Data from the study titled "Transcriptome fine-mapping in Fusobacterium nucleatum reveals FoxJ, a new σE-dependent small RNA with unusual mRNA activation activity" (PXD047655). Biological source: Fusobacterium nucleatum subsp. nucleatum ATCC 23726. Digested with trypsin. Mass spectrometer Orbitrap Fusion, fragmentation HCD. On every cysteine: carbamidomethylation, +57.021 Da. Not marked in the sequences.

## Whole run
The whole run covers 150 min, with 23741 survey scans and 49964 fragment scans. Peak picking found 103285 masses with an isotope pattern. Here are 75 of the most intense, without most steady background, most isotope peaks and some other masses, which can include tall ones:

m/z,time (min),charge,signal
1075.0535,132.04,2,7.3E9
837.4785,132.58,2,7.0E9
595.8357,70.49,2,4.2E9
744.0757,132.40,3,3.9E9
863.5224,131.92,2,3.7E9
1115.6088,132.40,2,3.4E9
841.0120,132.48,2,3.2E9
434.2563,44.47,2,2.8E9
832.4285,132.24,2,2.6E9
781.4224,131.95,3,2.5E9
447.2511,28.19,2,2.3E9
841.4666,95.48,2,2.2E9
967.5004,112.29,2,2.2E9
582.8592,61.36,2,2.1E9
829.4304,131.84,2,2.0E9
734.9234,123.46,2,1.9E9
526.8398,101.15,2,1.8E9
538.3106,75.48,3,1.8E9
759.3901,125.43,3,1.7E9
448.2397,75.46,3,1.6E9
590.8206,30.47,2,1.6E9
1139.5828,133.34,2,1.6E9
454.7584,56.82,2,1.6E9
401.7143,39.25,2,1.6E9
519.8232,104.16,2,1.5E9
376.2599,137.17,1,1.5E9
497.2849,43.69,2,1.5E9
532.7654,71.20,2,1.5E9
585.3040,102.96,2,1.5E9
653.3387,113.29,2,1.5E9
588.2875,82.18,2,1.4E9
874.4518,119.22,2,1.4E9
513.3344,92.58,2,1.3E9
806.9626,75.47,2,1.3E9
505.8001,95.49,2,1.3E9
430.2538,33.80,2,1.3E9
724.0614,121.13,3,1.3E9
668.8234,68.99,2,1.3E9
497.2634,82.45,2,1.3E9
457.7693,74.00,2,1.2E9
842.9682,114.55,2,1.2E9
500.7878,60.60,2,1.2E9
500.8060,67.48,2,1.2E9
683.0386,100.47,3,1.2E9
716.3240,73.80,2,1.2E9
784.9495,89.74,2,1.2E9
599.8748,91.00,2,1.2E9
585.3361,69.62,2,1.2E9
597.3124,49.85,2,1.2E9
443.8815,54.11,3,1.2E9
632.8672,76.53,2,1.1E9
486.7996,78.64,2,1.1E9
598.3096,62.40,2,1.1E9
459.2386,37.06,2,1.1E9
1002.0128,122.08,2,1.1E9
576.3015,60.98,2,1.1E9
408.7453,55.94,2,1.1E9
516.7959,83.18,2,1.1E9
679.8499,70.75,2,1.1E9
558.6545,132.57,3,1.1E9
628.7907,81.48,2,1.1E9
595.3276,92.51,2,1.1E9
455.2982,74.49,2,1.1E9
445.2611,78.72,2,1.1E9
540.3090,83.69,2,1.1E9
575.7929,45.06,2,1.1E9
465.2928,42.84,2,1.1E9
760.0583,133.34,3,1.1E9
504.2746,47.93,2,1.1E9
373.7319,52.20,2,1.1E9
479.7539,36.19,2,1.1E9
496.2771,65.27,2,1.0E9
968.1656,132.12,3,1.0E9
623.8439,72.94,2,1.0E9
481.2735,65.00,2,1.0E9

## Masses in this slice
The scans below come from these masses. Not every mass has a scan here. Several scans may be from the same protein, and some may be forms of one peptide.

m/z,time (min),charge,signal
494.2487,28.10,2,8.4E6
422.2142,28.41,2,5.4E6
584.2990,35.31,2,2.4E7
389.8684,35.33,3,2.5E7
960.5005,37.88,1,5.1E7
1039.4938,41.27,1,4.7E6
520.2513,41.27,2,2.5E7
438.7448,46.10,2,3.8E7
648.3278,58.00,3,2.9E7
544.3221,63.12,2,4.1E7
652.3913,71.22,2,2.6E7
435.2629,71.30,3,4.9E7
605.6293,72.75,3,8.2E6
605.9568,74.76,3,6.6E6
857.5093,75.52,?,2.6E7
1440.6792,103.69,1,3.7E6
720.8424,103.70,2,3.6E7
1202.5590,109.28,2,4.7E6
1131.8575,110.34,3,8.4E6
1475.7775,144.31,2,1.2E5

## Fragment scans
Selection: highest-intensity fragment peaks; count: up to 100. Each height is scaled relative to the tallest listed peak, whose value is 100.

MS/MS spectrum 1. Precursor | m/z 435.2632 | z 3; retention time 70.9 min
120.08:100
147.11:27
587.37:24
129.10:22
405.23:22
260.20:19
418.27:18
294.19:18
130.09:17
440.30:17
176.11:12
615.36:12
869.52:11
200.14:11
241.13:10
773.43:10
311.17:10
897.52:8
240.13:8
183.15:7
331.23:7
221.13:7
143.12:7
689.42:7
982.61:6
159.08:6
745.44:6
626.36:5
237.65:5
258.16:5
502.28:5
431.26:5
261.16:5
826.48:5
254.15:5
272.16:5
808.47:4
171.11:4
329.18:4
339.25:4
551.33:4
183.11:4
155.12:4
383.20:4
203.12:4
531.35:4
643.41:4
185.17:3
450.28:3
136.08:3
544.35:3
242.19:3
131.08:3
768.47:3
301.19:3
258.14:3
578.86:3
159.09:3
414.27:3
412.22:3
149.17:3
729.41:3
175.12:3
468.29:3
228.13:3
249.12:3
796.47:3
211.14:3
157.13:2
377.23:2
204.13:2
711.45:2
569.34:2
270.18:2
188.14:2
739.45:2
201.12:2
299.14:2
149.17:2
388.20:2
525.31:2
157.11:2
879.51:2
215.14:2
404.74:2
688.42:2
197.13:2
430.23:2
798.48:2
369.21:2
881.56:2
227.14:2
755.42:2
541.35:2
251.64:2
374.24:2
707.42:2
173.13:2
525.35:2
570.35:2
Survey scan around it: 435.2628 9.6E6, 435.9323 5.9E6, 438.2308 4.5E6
Plausible peptides:
#1 FTRPITGLSALK, 0.99
From: Autotransporter domain-containing protein (HMPREF0397_1414, D5RDX9)
Peaks accounted for: y1 = 147.11, y2 = 260.20, y3 = 331.23, y4 = 418.27, y5 = 531.35, y7 = 689.42, y9^2+ = 450.28, y11^2+ = 578.86, b2 = 249.12, b3 = 405.23, b3^2+ = 203.12, b4 = 502.28, b4^2+ = 251.64, b5 = 615.36, b7 = 773.43, y1-H2O = 129.10, y1-NH3 = 130.09, y2-H2O = 242.19, y4-NH3^2+ = 201.12, b3-NH3 = 388.20, b7-H2O = 755.42, a2 = 221.13, a3 = 377.23, a5 = 587.37, a7 = 745.44, int(TG-CO) = 131.08, int(GL-CO) = 143.12, int(TG) = 159.08, int(GL) = 171.11, int(PI-CO) = 183.15, int(IT-H2O) = 197.13, int(PI) = 211.14, int(IT) = 215.14, int(GLS-H2O) = 240.13, int(ITG-H2O) = 254.15, int(GLS) = 258.14, int(TR) = 258.16, int(ITG) = 272.16, int(GLSA) = 329.18, int(PITG) = 369.21, int(TRPI) = 468.29, imm(F) = 120.08

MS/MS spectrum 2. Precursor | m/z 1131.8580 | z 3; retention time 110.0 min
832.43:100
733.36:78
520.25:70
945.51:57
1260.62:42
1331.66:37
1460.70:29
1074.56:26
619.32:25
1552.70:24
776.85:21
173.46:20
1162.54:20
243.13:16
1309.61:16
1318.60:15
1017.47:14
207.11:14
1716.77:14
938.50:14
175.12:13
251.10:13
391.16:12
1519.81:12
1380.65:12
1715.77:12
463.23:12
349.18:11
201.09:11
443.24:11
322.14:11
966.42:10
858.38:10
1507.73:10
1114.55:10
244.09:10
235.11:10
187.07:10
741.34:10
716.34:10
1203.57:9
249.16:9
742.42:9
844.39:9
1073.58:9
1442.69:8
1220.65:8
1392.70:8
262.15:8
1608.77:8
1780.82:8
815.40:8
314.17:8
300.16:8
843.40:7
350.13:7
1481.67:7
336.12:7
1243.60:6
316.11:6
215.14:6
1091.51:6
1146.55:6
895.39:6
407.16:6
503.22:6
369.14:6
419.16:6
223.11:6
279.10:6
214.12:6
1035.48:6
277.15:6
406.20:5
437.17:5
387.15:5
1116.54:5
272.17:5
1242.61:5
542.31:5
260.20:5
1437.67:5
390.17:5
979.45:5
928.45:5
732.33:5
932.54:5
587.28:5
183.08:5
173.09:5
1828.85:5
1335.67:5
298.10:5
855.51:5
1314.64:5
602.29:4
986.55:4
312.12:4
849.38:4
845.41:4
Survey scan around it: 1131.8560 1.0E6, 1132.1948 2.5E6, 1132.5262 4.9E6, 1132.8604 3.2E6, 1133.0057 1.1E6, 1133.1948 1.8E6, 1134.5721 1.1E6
Plausible peptides: no reliable match

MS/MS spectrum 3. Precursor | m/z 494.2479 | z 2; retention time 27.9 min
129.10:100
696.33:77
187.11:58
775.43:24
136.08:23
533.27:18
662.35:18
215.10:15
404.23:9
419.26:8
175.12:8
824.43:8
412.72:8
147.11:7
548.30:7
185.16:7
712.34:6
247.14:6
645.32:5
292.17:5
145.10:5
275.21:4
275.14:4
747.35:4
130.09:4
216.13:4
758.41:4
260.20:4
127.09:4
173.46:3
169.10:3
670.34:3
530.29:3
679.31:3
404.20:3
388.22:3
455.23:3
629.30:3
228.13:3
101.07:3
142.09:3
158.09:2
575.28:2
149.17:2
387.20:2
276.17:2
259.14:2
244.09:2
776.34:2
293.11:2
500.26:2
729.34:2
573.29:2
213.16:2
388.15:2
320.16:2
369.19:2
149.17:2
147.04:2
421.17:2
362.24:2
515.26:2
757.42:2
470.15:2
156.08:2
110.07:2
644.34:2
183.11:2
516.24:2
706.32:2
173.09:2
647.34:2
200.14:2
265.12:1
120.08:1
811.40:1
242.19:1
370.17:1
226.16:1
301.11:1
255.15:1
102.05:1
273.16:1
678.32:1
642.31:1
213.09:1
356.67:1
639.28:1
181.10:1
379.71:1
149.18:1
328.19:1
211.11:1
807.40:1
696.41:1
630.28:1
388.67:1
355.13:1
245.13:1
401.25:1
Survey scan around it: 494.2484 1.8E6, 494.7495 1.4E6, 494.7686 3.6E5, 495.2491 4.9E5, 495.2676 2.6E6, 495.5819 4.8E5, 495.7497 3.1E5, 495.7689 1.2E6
Plausible peptides:
#1 YKYEQTR, 0.99
From: Translation initiation factor IF-3 (infC, Q8R5Y3)
Peaks accounted for: y1 = 175.12, y2 = 276.17, y3 = 404.23, y4 = 533.27, y5 = 696.33, y6 = 824.43, y6^2+ = 412.72, b2 = 292.17, b3 = 455.23, b5 = 712.34, b5^2+ = 356.67, y1-NH3 = 158.09, y2-NH3 = 259.14, y3-NH3 = 387.20, y4-H2O = 515.26, y4-NH3 = 516.24, y5-H2O = 678.32, y5-NH3 = 679.31, y6-NH3 = 807.40, y6-NH3^2+ = 404.20, b2-NH3 = 275.14, int(YEQ) = 421.17, imm(Q) = 101.07, imm(E) = 102.05, imm(Y) = 136.08

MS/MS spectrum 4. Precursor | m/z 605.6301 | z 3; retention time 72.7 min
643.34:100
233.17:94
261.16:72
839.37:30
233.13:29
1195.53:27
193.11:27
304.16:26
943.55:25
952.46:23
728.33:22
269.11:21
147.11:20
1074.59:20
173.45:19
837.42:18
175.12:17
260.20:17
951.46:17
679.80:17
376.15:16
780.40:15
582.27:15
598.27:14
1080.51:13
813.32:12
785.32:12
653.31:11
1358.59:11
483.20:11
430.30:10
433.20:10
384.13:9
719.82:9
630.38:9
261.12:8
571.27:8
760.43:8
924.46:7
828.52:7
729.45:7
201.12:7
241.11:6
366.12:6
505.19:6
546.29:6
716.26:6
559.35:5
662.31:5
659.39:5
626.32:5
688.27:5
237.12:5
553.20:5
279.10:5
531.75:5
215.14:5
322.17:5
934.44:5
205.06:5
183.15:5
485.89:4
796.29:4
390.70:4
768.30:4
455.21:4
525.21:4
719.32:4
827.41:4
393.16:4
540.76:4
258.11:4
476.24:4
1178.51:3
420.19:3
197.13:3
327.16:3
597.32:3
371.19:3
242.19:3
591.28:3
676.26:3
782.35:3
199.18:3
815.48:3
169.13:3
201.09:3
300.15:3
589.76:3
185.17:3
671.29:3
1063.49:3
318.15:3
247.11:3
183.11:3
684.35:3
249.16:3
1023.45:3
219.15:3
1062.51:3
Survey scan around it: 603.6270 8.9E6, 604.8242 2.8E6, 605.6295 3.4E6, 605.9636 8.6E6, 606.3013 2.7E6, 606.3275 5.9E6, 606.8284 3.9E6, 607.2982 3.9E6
Plausible peptides:
#1 LFVPYDENGHPIEER, 0.99
From: Succinylglutamate desuccinylase/aspartoacylase family protein (HMPREF0397_1613, D5REH8)
Peaks accounted for: y1 = 175.12, y2 = 304.16, y3 = 433.20, y4 = 546.29, y5 = 643.34, y5^2+ = 322.17, y6 = 780.40, y6^2+ = 390.70, y7 = 837.42, y8 = 951.46, y8^2+ = 476.24, y9 = 1080.51, y9^2+ = 540.76, y10 = 1195.53, y10^2+ = 598.27, y11 = 1358.59, y11^2+ = 679.80, y12^2+ = 728.33, y12^3+ = 485.89, b2 = 261.16, y5-NH3 = 626.32, y8-NH3 = 934.44, y9-H2O = 1062.51, y9-NH3 = 1063.49, y9-H2O^2+ = 531.75, y10-NH3 = 1178.51, y10-NH3^2+ = 589.76, y11-NH3^2+ = 671.29, y12-H2O^2+ = 719.32, y12-NH3^2+ = 719.82, a2 = 233.17, int(VP-CO) = 169.13, int(VP) = 197.13, int(PY-CO) = 233.13, int(PY) = 261.12, int(YD) = 279.10, int(PYD) = 376.15, int(PYDE) = 505.19, int(PYDENG) = 676.26
Another precursor seems to contribute: HMDVVAEGIIK (2+, m/z 606.33): y1 = 147.11, y2 = 260.20, b2 = 269.11, b3 = 384.13, y4 = 430.30, b4 = 483.20, y5 = 559.35, b5 = 582.27, y6 = 630.38, b6 = 653.31, y7 = 729.45, b7 = 782.35, y8 = 828.52, b8 = 839.37, y9 = 943.55, b9 = 952.46, y10 = 1074.59

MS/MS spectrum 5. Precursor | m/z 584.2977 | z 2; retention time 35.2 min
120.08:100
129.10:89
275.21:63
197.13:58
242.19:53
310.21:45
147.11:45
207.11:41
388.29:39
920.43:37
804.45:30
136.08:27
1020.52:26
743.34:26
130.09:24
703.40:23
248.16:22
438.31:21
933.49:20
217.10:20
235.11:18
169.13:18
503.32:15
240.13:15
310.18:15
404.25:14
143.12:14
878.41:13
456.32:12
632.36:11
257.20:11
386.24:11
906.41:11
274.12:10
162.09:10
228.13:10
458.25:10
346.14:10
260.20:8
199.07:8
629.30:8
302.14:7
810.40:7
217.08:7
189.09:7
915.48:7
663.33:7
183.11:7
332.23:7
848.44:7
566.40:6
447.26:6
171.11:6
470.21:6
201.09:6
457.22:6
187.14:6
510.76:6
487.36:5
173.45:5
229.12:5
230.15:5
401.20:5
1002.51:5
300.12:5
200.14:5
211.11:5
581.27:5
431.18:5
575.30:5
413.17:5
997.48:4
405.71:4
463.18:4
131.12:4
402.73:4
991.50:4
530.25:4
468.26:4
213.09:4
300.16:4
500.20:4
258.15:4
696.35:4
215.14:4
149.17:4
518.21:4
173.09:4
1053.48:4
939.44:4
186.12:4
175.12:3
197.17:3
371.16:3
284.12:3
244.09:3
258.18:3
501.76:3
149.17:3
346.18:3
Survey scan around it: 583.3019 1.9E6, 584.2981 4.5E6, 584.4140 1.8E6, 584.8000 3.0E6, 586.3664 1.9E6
Plausible peptides:
#1 FSETAEVEKK, 0.99
From: Translation initiation factor IF-3 (infC, Q8R5Y3)
Peaks accounted for: y1 = 147.11, y2 = 275.21, y3 = 404.25, y4 = 503.32, y5 = 632.36, y6 = 703.40, y7 = 804.45, y7^2+ = 402.73, y8 = 933.49, y9 = 1020.52, y9^2+ = 510.76, b2 = 235.11, y1-H2O = 129.10, y1-NH3 = 130.09, y2-H2O = 257.20, y2-NH3 = 258.18, y3-H2O = 386.24, y8-H2O = 915.48, y9-H2O = 1002.51, y9-H2O^2+ = 501.76, b2-H2O = 217.10, b3-H2O = 346.14, a2 = 207.11, prec-H2O^2+ = 575.30, int(ETA-H2O) = 284.12, int(AEV) = 300.16, int(ETA) = 302.14, int(TAEV) = 401.20, int(ETAE) = 431.18, imm(F) = 120.08

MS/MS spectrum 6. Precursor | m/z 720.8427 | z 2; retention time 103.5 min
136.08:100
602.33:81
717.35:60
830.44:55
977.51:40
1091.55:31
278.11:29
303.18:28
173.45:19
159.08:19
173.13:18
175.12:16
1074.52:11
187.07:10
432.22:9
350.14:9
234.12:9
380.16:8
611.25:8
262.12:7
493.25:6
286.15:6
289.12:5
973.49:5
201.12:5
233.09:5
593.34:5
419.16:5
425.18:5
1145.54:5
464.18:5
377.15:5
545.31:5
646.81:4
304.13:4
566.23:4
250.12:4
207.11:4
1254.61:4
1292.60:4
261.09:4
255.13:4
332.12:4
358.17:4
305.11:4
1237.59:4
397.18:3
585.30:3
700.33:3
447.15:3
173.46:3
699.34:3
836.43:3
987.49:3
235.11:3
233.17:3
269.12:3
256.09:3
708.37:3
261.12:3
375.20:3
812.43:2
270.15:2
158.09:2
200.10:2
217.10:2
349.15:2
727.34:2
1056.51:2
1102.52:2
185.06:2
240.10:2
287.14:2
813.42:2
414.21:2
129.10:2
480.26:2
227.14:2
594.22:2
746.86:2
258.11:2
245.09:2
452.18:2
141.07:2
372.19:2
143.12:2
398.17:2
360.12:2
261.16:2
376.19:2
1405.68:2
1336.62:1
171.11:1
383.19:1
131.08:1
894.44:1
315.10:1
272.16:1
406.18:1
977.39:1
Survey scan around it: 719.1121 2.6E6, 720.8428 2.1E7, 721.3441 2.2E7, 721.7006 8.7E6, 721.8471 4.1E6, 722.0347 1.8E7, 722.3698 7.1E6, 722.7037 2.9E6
Plausible peptides:
#1 DAYNFLDGLEQR, 0.99
From: Autotransporter domain-containing protein (HMPREF0397_1414, D5RDX9)
Peaks accounted for: y1 = 175.12, y2 = 303.18, y3 = 432.22, y4 = 545.31, y5 = 602.33, y6 = 717.35, y7 = 830.44, y8 = 977.51, y9 = 1091.55, y10 = 1254.61, b2 = 187.07, b3 = 350.14, b4 = 464.18, b5 = 611.25, y1-NH3 = 158.09, y2-NH3 = 286.15, y3-H2O = 414.21, y5-NH3 = 585.30, y6-H2O = 699.34, y6-NH3 = 700.33, y7-H2O = 812.43, y7-NH3 = 813.42, y8-H2O^2+ = 480.26, y9-NH3 = 1074.52, y10-NH3 = 1237.59, b3-H2O = 332.12, b4-NH3 = 447.15, b5-NH3 = 594.22, a2 = 159.08, int(GL-CO) = 143.12, int(GL) = 171.11, int(AY-CO) = 207.11, int(FL-CO) = 233.17, int(NF-CO) = 234.12, int(AY) = 235.11, int(EQ-H2O) = 240.10, int(YN-CO) = 250.12, int(EQ) = 258.11, int(FL) = 261.16, int(NF) = 262.12, int(YN) = 278.11, int(AYN) = 349.15, int(NFL) = 375.20, int(FLD) = 376.19, int(YNF) = 425.18, imm(Y) = 136.08

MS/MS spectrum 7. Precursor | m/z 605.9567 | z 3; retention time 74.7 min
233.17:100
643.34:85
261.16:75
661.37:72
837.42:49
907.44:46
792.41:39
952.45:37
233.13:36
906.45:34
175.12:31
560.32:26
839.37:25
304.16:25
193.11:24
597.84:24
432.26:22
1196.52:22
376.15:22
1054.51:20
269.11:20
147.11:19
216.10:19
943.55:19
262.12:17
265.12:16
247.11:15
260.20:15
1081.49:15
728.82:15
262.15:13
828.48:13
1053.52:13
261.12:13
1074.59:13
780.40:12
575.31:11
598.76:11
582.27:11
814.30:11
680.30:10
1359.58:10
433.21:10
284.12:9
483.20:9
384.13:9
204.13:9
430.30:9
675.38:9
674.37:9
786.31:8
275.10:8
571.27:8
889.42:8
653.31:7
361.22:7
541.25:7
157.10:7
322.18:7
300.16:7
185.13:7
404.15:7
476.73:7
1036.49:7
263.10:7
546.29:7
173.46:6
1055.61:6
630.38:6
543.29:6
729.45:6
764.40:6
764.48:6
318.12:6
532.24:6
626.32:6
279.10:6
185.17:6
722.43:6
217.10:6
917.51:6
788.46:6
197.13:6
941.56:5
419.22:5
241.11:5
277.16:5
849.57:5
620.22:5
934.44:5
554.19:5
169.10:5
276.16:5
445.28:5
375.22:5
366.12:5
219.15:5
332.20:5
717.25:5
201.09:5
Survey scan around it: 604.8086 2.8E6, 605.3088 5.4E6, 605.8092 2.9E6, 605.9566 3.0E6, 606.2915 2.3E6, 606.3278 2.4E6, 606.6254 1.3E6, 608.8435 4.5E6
Relative to scan 4, the neutral mass is about 0.98 Da heavier. Shared peaks include that scan's y1, y2, y3, y4, y5, y5^2+, y6 and y7. Moved by the same mass, divided by the ion's charge: scan 4's y8 to 952.45, y8^2+ to 476.73, y9 to 1081.49, y9^2+ to 541.25, y10 to 1196.52.
Plausible peptides:
#1 LFVPYDEN[Deamidated]GHPIEER, 0.99
From: Succinylglutamate desuccinylase/aspartoacylase family protein (HMPREF0397_1613, D5REH8)
Peaks accounted for: y1 = 175.12, y2 = 304.16, y3 = 433.21, y4 = 546.29, y5 = 643.34, y5^2+ = 322.18, y6 = 780.40, y7 = 837.42, y7^2+ = 419.22, y8 = 952.45, y8^2+ = 476.73, y9 = 1081.49, y9^2+ = 541.25, y10 = 1196.52, y10^2+ = 598.76, y11 = 1359.58, y11^2+ = 680.30, y12^2+ = 728.82, b2 = 261.16, y5-NH3 = 626.32, y8-H2O = 934.44, y9-H2O^2+ = 532.24, a2 = 233.17, int(PYD) = 376.15, int(PYDEN[Deamidated]) = 620.22

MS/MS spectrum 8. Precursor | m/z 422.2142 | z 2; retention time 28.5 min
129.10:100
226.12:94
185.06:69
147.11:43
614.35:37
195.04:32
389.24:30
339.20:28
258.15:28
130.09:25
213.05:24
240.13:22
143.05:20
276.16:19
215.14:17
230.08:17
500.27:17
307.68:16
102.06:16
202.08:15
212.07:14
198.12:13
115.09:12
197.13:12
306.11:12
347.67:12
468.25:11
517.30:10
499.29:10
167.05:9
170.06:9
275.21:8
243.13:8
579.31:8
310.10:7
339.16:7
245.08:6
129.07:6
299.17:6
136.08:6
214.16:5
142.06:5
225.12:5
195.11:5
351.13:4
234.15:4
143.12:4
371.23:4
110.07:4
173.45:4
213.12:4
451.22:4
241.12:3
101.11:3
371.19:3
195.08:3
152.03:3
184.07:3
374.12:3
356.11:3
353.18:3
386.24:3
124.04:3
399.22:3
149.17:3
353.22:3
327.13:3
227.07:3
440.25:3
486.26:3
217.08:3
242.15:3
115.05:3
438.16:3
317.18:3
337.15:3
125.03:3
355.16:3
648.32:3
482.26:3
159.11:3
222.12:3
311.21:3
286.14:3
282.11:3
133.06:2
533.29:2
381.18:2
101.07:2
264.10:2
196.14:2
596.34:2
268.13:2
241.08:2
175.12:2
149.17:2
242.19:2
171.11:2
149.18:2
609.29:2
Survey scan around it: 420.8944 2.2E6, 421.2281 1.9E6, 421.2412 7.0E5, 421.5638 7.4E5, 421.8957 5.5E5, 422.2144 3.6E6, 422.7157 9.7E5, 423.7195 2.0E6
Plausible peptides:
#1 DNPQIEK, 0.99
From: Autotransporter domain-containing protein (HMPREF0397_1414, D5RDX9)
Peaks accounted for: y1 = 147.11, y2 = 276.16, y3 = 389.24, y4 = 517.30, y5 = 614.35, y5^2+ = 307.68, b2 = 230.08, b3 = 327.13, y1-H2O = 129.10, y1-NH3 = 130.09, y2-H2O = 258.15, y3-H2O = 371.23, y4-H2O = 499.29, y4-NH3 = 500.27, y5-H2O = 596.34, y5-NH3^2+ = 299.17, b2-H2O = 212.07, b2-NH3 = 213.05, b3-NH3 = 310.10, b4-NH3 = 438.16, a2 = 202.08, int(PQI) = 339.20, int(QIE-H2O) = 353.18, int(QIE) = 371.19, int(PQIE) = 468.25, imm(Q) = 101.07, imm(K) = 101.11, imm(E) = 102.06

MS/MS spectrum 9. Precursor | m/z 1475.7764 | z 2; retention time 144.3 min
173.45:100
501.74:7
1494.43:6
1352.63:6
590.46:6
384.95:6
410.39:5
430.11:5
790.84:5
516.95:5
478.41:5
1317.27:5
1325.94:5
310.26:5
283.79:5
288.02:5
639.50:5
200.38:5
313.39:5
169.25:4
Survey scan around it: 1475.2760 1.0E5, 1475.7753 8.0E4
Plausible peptides: no peptide assigned

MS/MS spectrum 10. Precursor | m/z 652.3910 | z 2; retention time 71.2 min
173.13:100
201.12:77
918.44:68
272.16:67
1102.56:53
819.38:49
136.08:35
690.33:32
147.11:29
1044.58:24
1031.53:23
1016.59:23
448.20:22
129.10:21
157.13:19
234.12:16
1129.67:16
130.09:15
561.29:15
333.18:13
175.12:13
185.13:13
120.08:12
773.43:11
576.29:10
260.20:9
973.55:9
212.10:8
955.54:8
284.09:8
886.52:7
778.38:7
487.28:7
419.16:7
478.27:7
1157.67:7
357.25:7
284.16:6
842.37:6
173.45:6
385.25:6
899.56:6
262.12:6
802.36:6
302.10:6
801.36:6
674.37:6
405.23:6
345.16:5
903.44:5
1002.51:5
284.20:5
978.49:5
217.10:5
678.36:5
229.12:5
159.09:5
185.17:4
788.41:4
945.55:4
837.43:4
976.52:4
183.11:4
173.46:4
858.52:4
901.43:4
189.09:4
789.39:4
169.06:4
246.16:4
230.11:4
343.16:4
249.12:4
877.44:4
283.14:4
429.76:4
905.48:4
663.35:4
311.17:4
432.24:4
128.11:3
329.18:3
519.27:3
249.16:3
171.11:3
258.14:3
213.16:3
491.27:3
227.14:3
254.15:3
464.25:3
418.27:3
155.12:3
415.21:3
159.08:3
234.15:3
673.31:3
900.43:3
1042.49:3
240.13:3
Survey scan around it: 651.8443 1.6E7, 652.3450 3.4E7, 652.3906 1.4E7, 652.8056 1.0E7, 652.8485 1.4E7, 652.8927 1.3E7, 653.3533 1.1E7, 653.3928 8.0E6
The same neutral mass as scan 1, in a different charge state and at about the same time. The peaks in common include scan 1's b2, b3, b7, y1, y2 and y4.
Plausible peptides:
#1 FTRPITGLSALK, 0.90
From: Autotransporter domain-containing protein (HMPREF0397_1414, D5RDX9)
Peaks accounted for: y1 = 147.11, y2 = 260.20, y4 = 418.27, y9 = 899.56, b2 = 249.12, b3 = 405.23, b7 = 773.43, b8 = 886.52, b9 = 973.55, b9^2+ = 487.28, b10 = 1044.58, b11 = 1157.67, y1-H2O = 129.10, y1-NH3 = 130.09, b9-H2O = 955.54, b9-H2O^2+ = 478.27, a8 = 858.52, a9 = 945.55, a10 = 1016.59, a11 = 1129.67, imm(F) = 120.08
Another precursor seems to contribute: TVAIVENGSWAR (2+, m/z 651.84): y1 = 175.12, b2 = 201.12, y2 = 246.16, b3 = 272.16, b4 = 385.25, y3 = 432.24, y4 = 519.27, y5 = 576.29, y6 = 690.33, y7 = 819.38, y8 = 918.44, y9 = 1031.53, y10 = 1102.56

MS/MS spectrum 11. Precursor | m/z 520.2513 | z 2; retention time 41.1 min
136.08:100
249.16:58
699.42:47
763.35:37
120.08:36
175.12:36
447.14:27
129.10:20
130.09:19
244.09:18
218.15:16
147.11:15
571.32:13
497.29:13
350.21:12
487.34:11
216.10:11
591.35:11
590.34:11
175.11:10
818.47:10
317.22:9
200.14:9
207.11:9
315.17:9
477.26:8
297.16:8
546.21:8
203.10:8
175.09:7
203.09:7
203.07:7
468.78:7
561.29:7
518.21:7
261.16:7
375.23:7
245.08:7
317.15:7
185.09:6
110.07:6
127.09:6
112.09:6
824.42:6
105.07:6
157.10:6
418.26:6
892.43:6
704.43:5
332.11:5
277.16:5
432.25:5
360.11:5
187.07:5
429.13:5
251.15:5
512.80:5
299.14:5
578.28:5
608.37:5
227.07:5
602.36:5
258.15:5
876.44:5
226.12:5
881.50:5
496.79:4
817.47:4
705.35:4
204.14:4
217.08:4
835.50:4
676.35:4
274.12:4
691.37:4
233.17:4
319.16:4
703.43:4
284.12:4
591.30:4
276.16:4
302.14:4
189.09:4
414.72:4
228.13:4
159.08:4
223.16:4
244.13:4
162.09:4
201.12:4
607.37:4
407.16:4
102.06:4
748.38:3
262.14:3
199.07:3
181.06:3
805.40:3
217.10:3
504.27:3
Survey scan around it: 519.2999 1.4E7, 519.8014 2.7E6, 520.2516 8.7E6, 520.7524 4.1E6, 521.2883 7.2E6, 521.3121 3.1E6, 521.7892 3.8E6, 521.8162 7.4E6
Relative to scan 5, this peptide measures about 128.09 Da lighter. Recurring here: that scan's y1. Shifted by that mass: scan 5's y3 to 276.16 (y2 here), y4 to 375.23 (y3 here), y5 to 504.27 (y4 here), y7 to 676.35 (y6 here), y8 to 805.40 (y7 here).
Plausible peptides:
#1 FSETAEVEK, 0.90
From: Translation initiation factor IF-3 (infC, Q8R5Y3)
Peaks accounted for: y1 = 147.11, y2 = 276.16, y3 = 375.23, y4 = 504.27, y6 = 676.35, y7 = 805.40, y8 = 892.43, y1-H2O = 129.10, y1-NH3 = 130.09, y2-H2O = 258.15, b2-H2O = 217.10, a2 = 207.11, imm(E) = 102.06, imm(F) = 120.08
Another precursor seems to contribute: YISDEDVAK (2+, m/z 520.25): y2 = 218.15, b2 = 277.16, y3 = 317.22, y4 = 432.25, y5 = 561.29, y7 = 763.35, y8 = 876.44

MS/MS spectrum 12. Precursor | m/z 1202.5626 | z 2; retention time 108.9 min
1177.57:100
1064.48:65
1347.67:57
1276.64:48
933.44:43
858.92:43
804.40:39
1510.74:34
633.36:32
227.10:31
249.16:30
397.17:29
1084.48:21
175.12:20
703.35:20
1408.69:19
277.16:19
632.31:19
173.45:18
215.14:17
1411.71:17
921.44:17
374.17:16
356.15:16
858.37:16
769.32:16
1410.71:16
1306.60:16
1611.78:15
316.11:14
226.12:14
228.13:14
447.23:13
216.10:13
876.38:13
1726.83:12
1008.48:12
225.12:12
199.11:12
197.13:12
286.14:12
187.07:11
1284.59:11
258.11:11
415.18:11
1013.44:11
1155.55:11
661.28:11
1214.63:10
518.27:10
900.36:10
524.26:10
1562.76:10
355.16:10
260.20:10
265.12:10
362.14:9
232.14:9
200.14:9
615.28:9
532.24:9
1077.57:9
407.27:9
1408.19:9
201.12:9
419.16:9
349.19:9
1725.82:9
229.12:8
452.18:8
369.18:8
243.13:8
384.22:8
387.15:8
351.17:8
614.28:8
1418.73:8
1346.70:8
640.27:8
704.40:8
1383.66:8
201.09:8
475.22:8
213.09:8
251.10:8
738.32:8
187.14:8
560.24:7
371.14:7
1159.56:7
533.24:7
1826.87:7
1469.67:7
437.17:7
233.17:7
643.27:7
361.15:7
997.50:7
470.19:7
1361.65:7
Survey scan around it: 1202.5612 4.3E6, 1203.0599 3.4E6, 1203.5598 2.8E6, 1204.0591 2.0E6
Plausible peptides:
#1 ELGDYTNTYAVLMETANASQGR, 0.99
From: Succinylglutamate desuccinylase/aspartoacylase family protein (HMPREF0397_1613, D5REH8)
Peaks accounted for: y1 = 175.12, y2 = 232.14, y4 = 447.23, y5 = 518.27, y6 = 632.31, y7 = 703.35, y8 = 804.40, y9 = 933.44, y10 = 1064.48, y11 = 1177.57, y12 = 1276.64, y13 = 1347.67, y14 = 1510.74, y15 = 1611.78, y16 = 1725.82, y17 = 1826.87, b2 = 243.13, b4 = 415.18, y6-NH3 = 615.28, y11-H2O = 1159.56, b2-H2O = 225.12, b4-H2O = 397.17, b5-H2O = 560.24, b6-H2O = 661.28, b8-H2O = 876.38, a2 = 215.14, int(TN) = 216.10, int(YT) = 265.12, int(LGD) = 286.14, int(MET) = 362.14, int(LME) = 374.17, int(GDYT) = 437.17, y16 isotope = 1726.83

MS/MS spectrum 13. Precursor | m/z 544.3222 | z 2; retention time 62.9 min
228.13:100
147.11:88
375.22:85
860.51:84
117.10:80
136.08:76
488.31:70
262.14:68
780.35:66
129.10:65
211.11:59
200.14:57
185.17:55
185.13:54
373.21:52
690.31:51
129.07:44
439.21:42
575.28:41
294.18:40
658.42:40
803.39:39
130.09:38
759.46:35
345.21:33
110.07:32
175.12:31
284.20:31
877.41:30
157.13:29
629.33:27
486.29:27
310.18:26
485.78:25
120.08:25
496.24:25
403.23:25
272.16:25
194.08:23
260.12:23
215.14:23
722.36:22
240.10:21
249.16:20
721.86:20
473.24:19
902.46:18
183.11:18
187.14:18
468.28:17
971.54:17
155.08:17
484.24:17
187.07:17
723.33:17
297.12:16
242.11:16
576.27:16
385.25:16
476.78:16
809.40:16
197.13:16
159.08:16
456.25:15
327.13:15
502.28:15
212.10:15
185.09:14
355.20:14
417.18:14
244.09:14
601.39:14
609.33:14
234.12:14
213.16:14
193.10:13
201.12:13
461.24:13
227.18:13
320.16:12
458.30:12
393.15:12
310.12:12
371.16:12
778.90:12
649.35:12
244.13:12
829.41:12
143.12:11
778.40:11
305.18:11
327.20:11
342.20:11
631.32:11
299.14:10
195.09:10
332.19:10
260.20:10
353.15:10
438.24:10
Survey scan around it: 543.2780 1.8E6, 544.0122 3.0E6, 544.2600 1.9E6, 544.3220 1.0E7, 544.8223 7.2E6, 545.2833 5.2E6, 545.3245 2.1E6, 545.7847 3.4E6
Plausible peptides:
#1 VQTTGIILDK, 0.99
From: Autotransporter domain-containing protein (HMPREF0397_1414, D5RDX9)
Peaks accounted for: y1 = 147.11, y2 = 262.14, y3 = 375.22, y4 = 488.31, y5 = 601.39, y6 = 658.42, y7 = 759.46, y8 = 860.51, b2 = 228.13, y1-H2O = 129.10, y1-NH3 = 130.09, y2-H2O = 244.13, y9-NH3 = 971.54, y9-H2O^2+ = 485.78, b2-NH3 = 211.11, a2 = 200.14, int(TTG-H2O) = 242.11, int(TTG) = 260.12, int(TGI) = 272.16, int(GII) = 284.20, int(ILD) = 342.20, int(TTGI) = 373.21, int(TGII) = 385.25

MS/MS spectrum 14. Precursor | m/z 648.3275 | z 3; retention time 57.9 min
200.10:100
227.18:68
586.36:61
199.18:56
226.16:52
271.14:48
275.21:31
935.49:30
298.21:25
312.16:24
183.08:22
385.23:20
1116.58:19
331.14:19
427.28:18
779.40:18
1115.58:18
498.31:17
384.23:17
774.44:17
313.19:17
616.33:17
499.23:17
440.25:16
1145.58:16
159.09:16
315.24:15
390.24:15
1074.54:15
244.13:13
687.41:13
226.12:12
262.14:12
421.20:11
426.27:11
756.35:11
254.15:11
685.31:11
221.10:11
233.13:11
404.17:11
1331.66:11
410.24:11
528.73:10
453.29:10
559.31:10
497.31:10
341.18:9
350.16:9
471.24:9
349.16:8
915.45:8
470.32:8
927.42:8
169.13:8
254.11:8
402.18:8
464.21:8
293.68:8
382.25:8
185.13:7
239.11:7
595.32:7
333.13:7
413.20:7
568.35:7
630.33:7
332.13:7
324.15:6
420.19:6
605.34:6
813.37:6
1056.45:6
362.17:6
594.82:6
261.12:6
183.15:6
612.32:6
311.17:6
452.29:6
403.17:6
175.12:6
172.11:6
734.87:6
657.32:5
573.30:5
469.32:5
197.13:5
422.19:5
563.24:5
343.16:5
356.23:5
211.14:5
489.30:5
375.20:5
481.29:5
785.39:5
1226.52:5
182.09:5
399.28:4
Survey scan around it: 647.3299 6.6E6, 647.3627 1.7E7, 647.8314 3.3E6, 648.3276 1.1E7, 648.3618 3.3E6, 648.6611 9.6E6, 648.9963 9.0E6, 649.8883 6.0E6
Plausible peptides:
#1 IPYTHWAGNESTPVDKK, 0.50
#2 IPYTHWAGDQSTPVDKK, 0.45
The fragments do not clearly separate these candidates.
From: Autotransporter domain-containing protein (HMPREF0397_1414, D5RDX9), if the peptide is right
Peaks accounted for, assuming the first: y2 = 275.21, y3 = 390.24, y4 = 489.30, y5 = 586.36, y5^2+ = 293.68, y6 = 687.41, y7 = 774.44, y10 = 1074.54, y11 = 1145.58, y12 = 1331.66, y13^2+ = 734.87, y14^2+ = 785.39, y16^2+ = 915.45, b2 = 211.14, b5 = 612.32, y5-H2O = 568.35, a2 = 183.15, imm(W) = 159.09

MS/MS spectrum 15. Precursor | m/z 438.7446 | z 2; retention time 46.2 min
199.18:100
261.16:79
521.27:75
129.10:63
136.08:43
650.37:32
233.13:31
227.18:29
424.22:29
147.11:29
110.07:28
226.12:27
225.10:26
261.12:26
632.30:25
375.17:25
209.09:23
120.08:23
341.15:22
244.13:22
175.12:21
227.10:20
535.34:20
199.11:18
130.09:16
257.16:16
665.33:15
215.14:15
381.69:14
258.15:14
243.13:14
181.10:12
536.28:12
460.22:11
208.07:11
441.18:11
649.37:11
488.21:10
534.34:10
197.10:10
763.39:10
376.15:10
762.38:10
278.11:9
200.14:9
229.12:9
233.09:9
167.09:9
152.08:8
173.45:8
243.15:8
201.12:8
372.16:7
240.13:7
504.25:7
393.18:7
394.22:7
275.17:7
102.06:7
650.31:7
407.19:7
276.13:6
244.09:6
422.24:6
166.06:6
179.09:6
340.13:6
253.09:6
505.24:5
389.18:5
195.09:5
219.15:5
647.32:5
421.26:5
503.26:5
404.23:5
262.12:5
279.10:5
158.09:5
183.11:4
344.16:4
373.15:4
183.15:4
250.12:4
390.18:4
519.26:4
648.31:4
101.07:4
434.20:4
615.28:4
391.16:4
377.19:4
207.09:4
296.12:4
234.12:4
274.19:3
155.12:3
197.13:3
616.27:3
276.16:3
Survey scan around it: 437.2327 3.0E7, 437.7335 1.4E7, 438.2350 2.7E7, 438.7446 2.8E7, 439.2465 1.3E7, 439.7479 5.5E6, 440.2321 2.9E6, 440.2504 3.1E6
Plausible peptides:
#1 ILEPYNK, 0.70
#2 IIEPYNK, 0.25
Mass alone cannot separate the I and L versions.
From: Autotransporter domain-containing protein (HMPREF0397_1414, D5RDX9)
Peaks accounted for, assuming the first: y1 = 147.11, y2 = 261.16, y3 = 424.22, y4 = 521.27, y5 = 650.31, b2 = 227.18, y1-H2O = 129.10, y1-NH3 = 130.09, y2-H2O = 243.15, y2-NH3 = 244.13, y3-NH3 = 407.19, y4-H2O = 503.26, y4-NH3 = 504.25, y5-H2O = 632.30, a2 = 199.18, int(PYN) = 375.17, imm(E) = 102.06, imm(Y) = 136.08

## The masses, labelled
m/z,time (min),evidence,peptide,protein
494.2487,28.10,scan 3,YKYEQTR,infC
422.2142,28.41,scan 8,DNPQIEK,Autotransporter domain-containing protein (D5RDX9)
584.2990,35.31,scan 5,FSETAEVEKK,infC
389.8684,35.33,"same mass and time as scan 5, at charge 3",FSETAEVEKK,infC
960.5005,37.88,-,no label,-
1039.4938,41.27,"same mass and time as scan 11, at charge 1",FSETAEVEK,infC
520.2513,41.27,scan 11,FSETAEVEK,infC
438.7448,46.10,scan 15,ILEPYNK (I or L uncertain),Autotransporter domain-containing protein (D5RDX9)
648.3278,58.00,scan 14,IPYTHWAGNESTPVDKK (uncertain),"Autotransporter domain-containing protein (D5RDX9), if the peptide is right"
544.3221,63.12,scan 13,VQTTGIILDK,Autotransporter domain-containing protein (D5RDX9)
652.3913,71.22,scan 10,FTRPITGLSALK,Autotransporter domain-containing protein (D5RDX9)
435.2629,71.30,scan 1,FTRPITGLSALK,Autotransporter domain-containing protein (D5RDX9)
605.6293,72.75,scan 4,LFVPYDENGHPIEER,Succinylglutamate desuccinylase/aspartoacylase family protein (D5REH8)
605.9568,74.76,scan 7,LFVPYDEN[Deamidated]GHPIEER,Succinylglutamate desuccinylase/aspartoacylase family protein (D5REH8)
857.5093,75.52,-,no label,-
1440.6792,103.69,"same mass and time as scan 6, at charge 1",DAYNFLDGLEQR,Autotransporter domain-containing protein (D5RDX9)
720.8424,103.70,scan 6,DAYNFLDGLEQR,Autotransporter domain-containing protein (D5RDX9)
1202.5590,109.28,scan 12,ELGDYTNTYAVLMETANASQGR,Succinylglutamate desuccinylase/aspartoacylase family protein (D5REH8)
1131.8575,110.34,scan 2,no label,-
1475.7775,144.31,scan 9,no label,-

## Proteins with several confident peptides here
- Scans 1, 6, 8, 10, 13 and 15: 5 peptides of Autotransporter domain-containing protein (HMPREF0397_1414, D5RDX9). These scans cover residues 1897-1908, 1936-1942, 1946-1952, 2000-2011 and 2058-2067 of its 2072 residues. Scan 14 may belong here too.
- Scans 3, 5 and 11: 3 peptides of Translation initiation factor IF-3 (infC, Q8R5Y3). These scans cover residues 84-90 and 163-172 of its 188 residues.
- Scans 4, 7 and 12: 2 peptides of Succinylglutamate desuccinylase/aspartoacylase family protein (HMPREF0397_1613, D5REH8). These scans cover residues 265-286 and 313-327 of its 378 residues.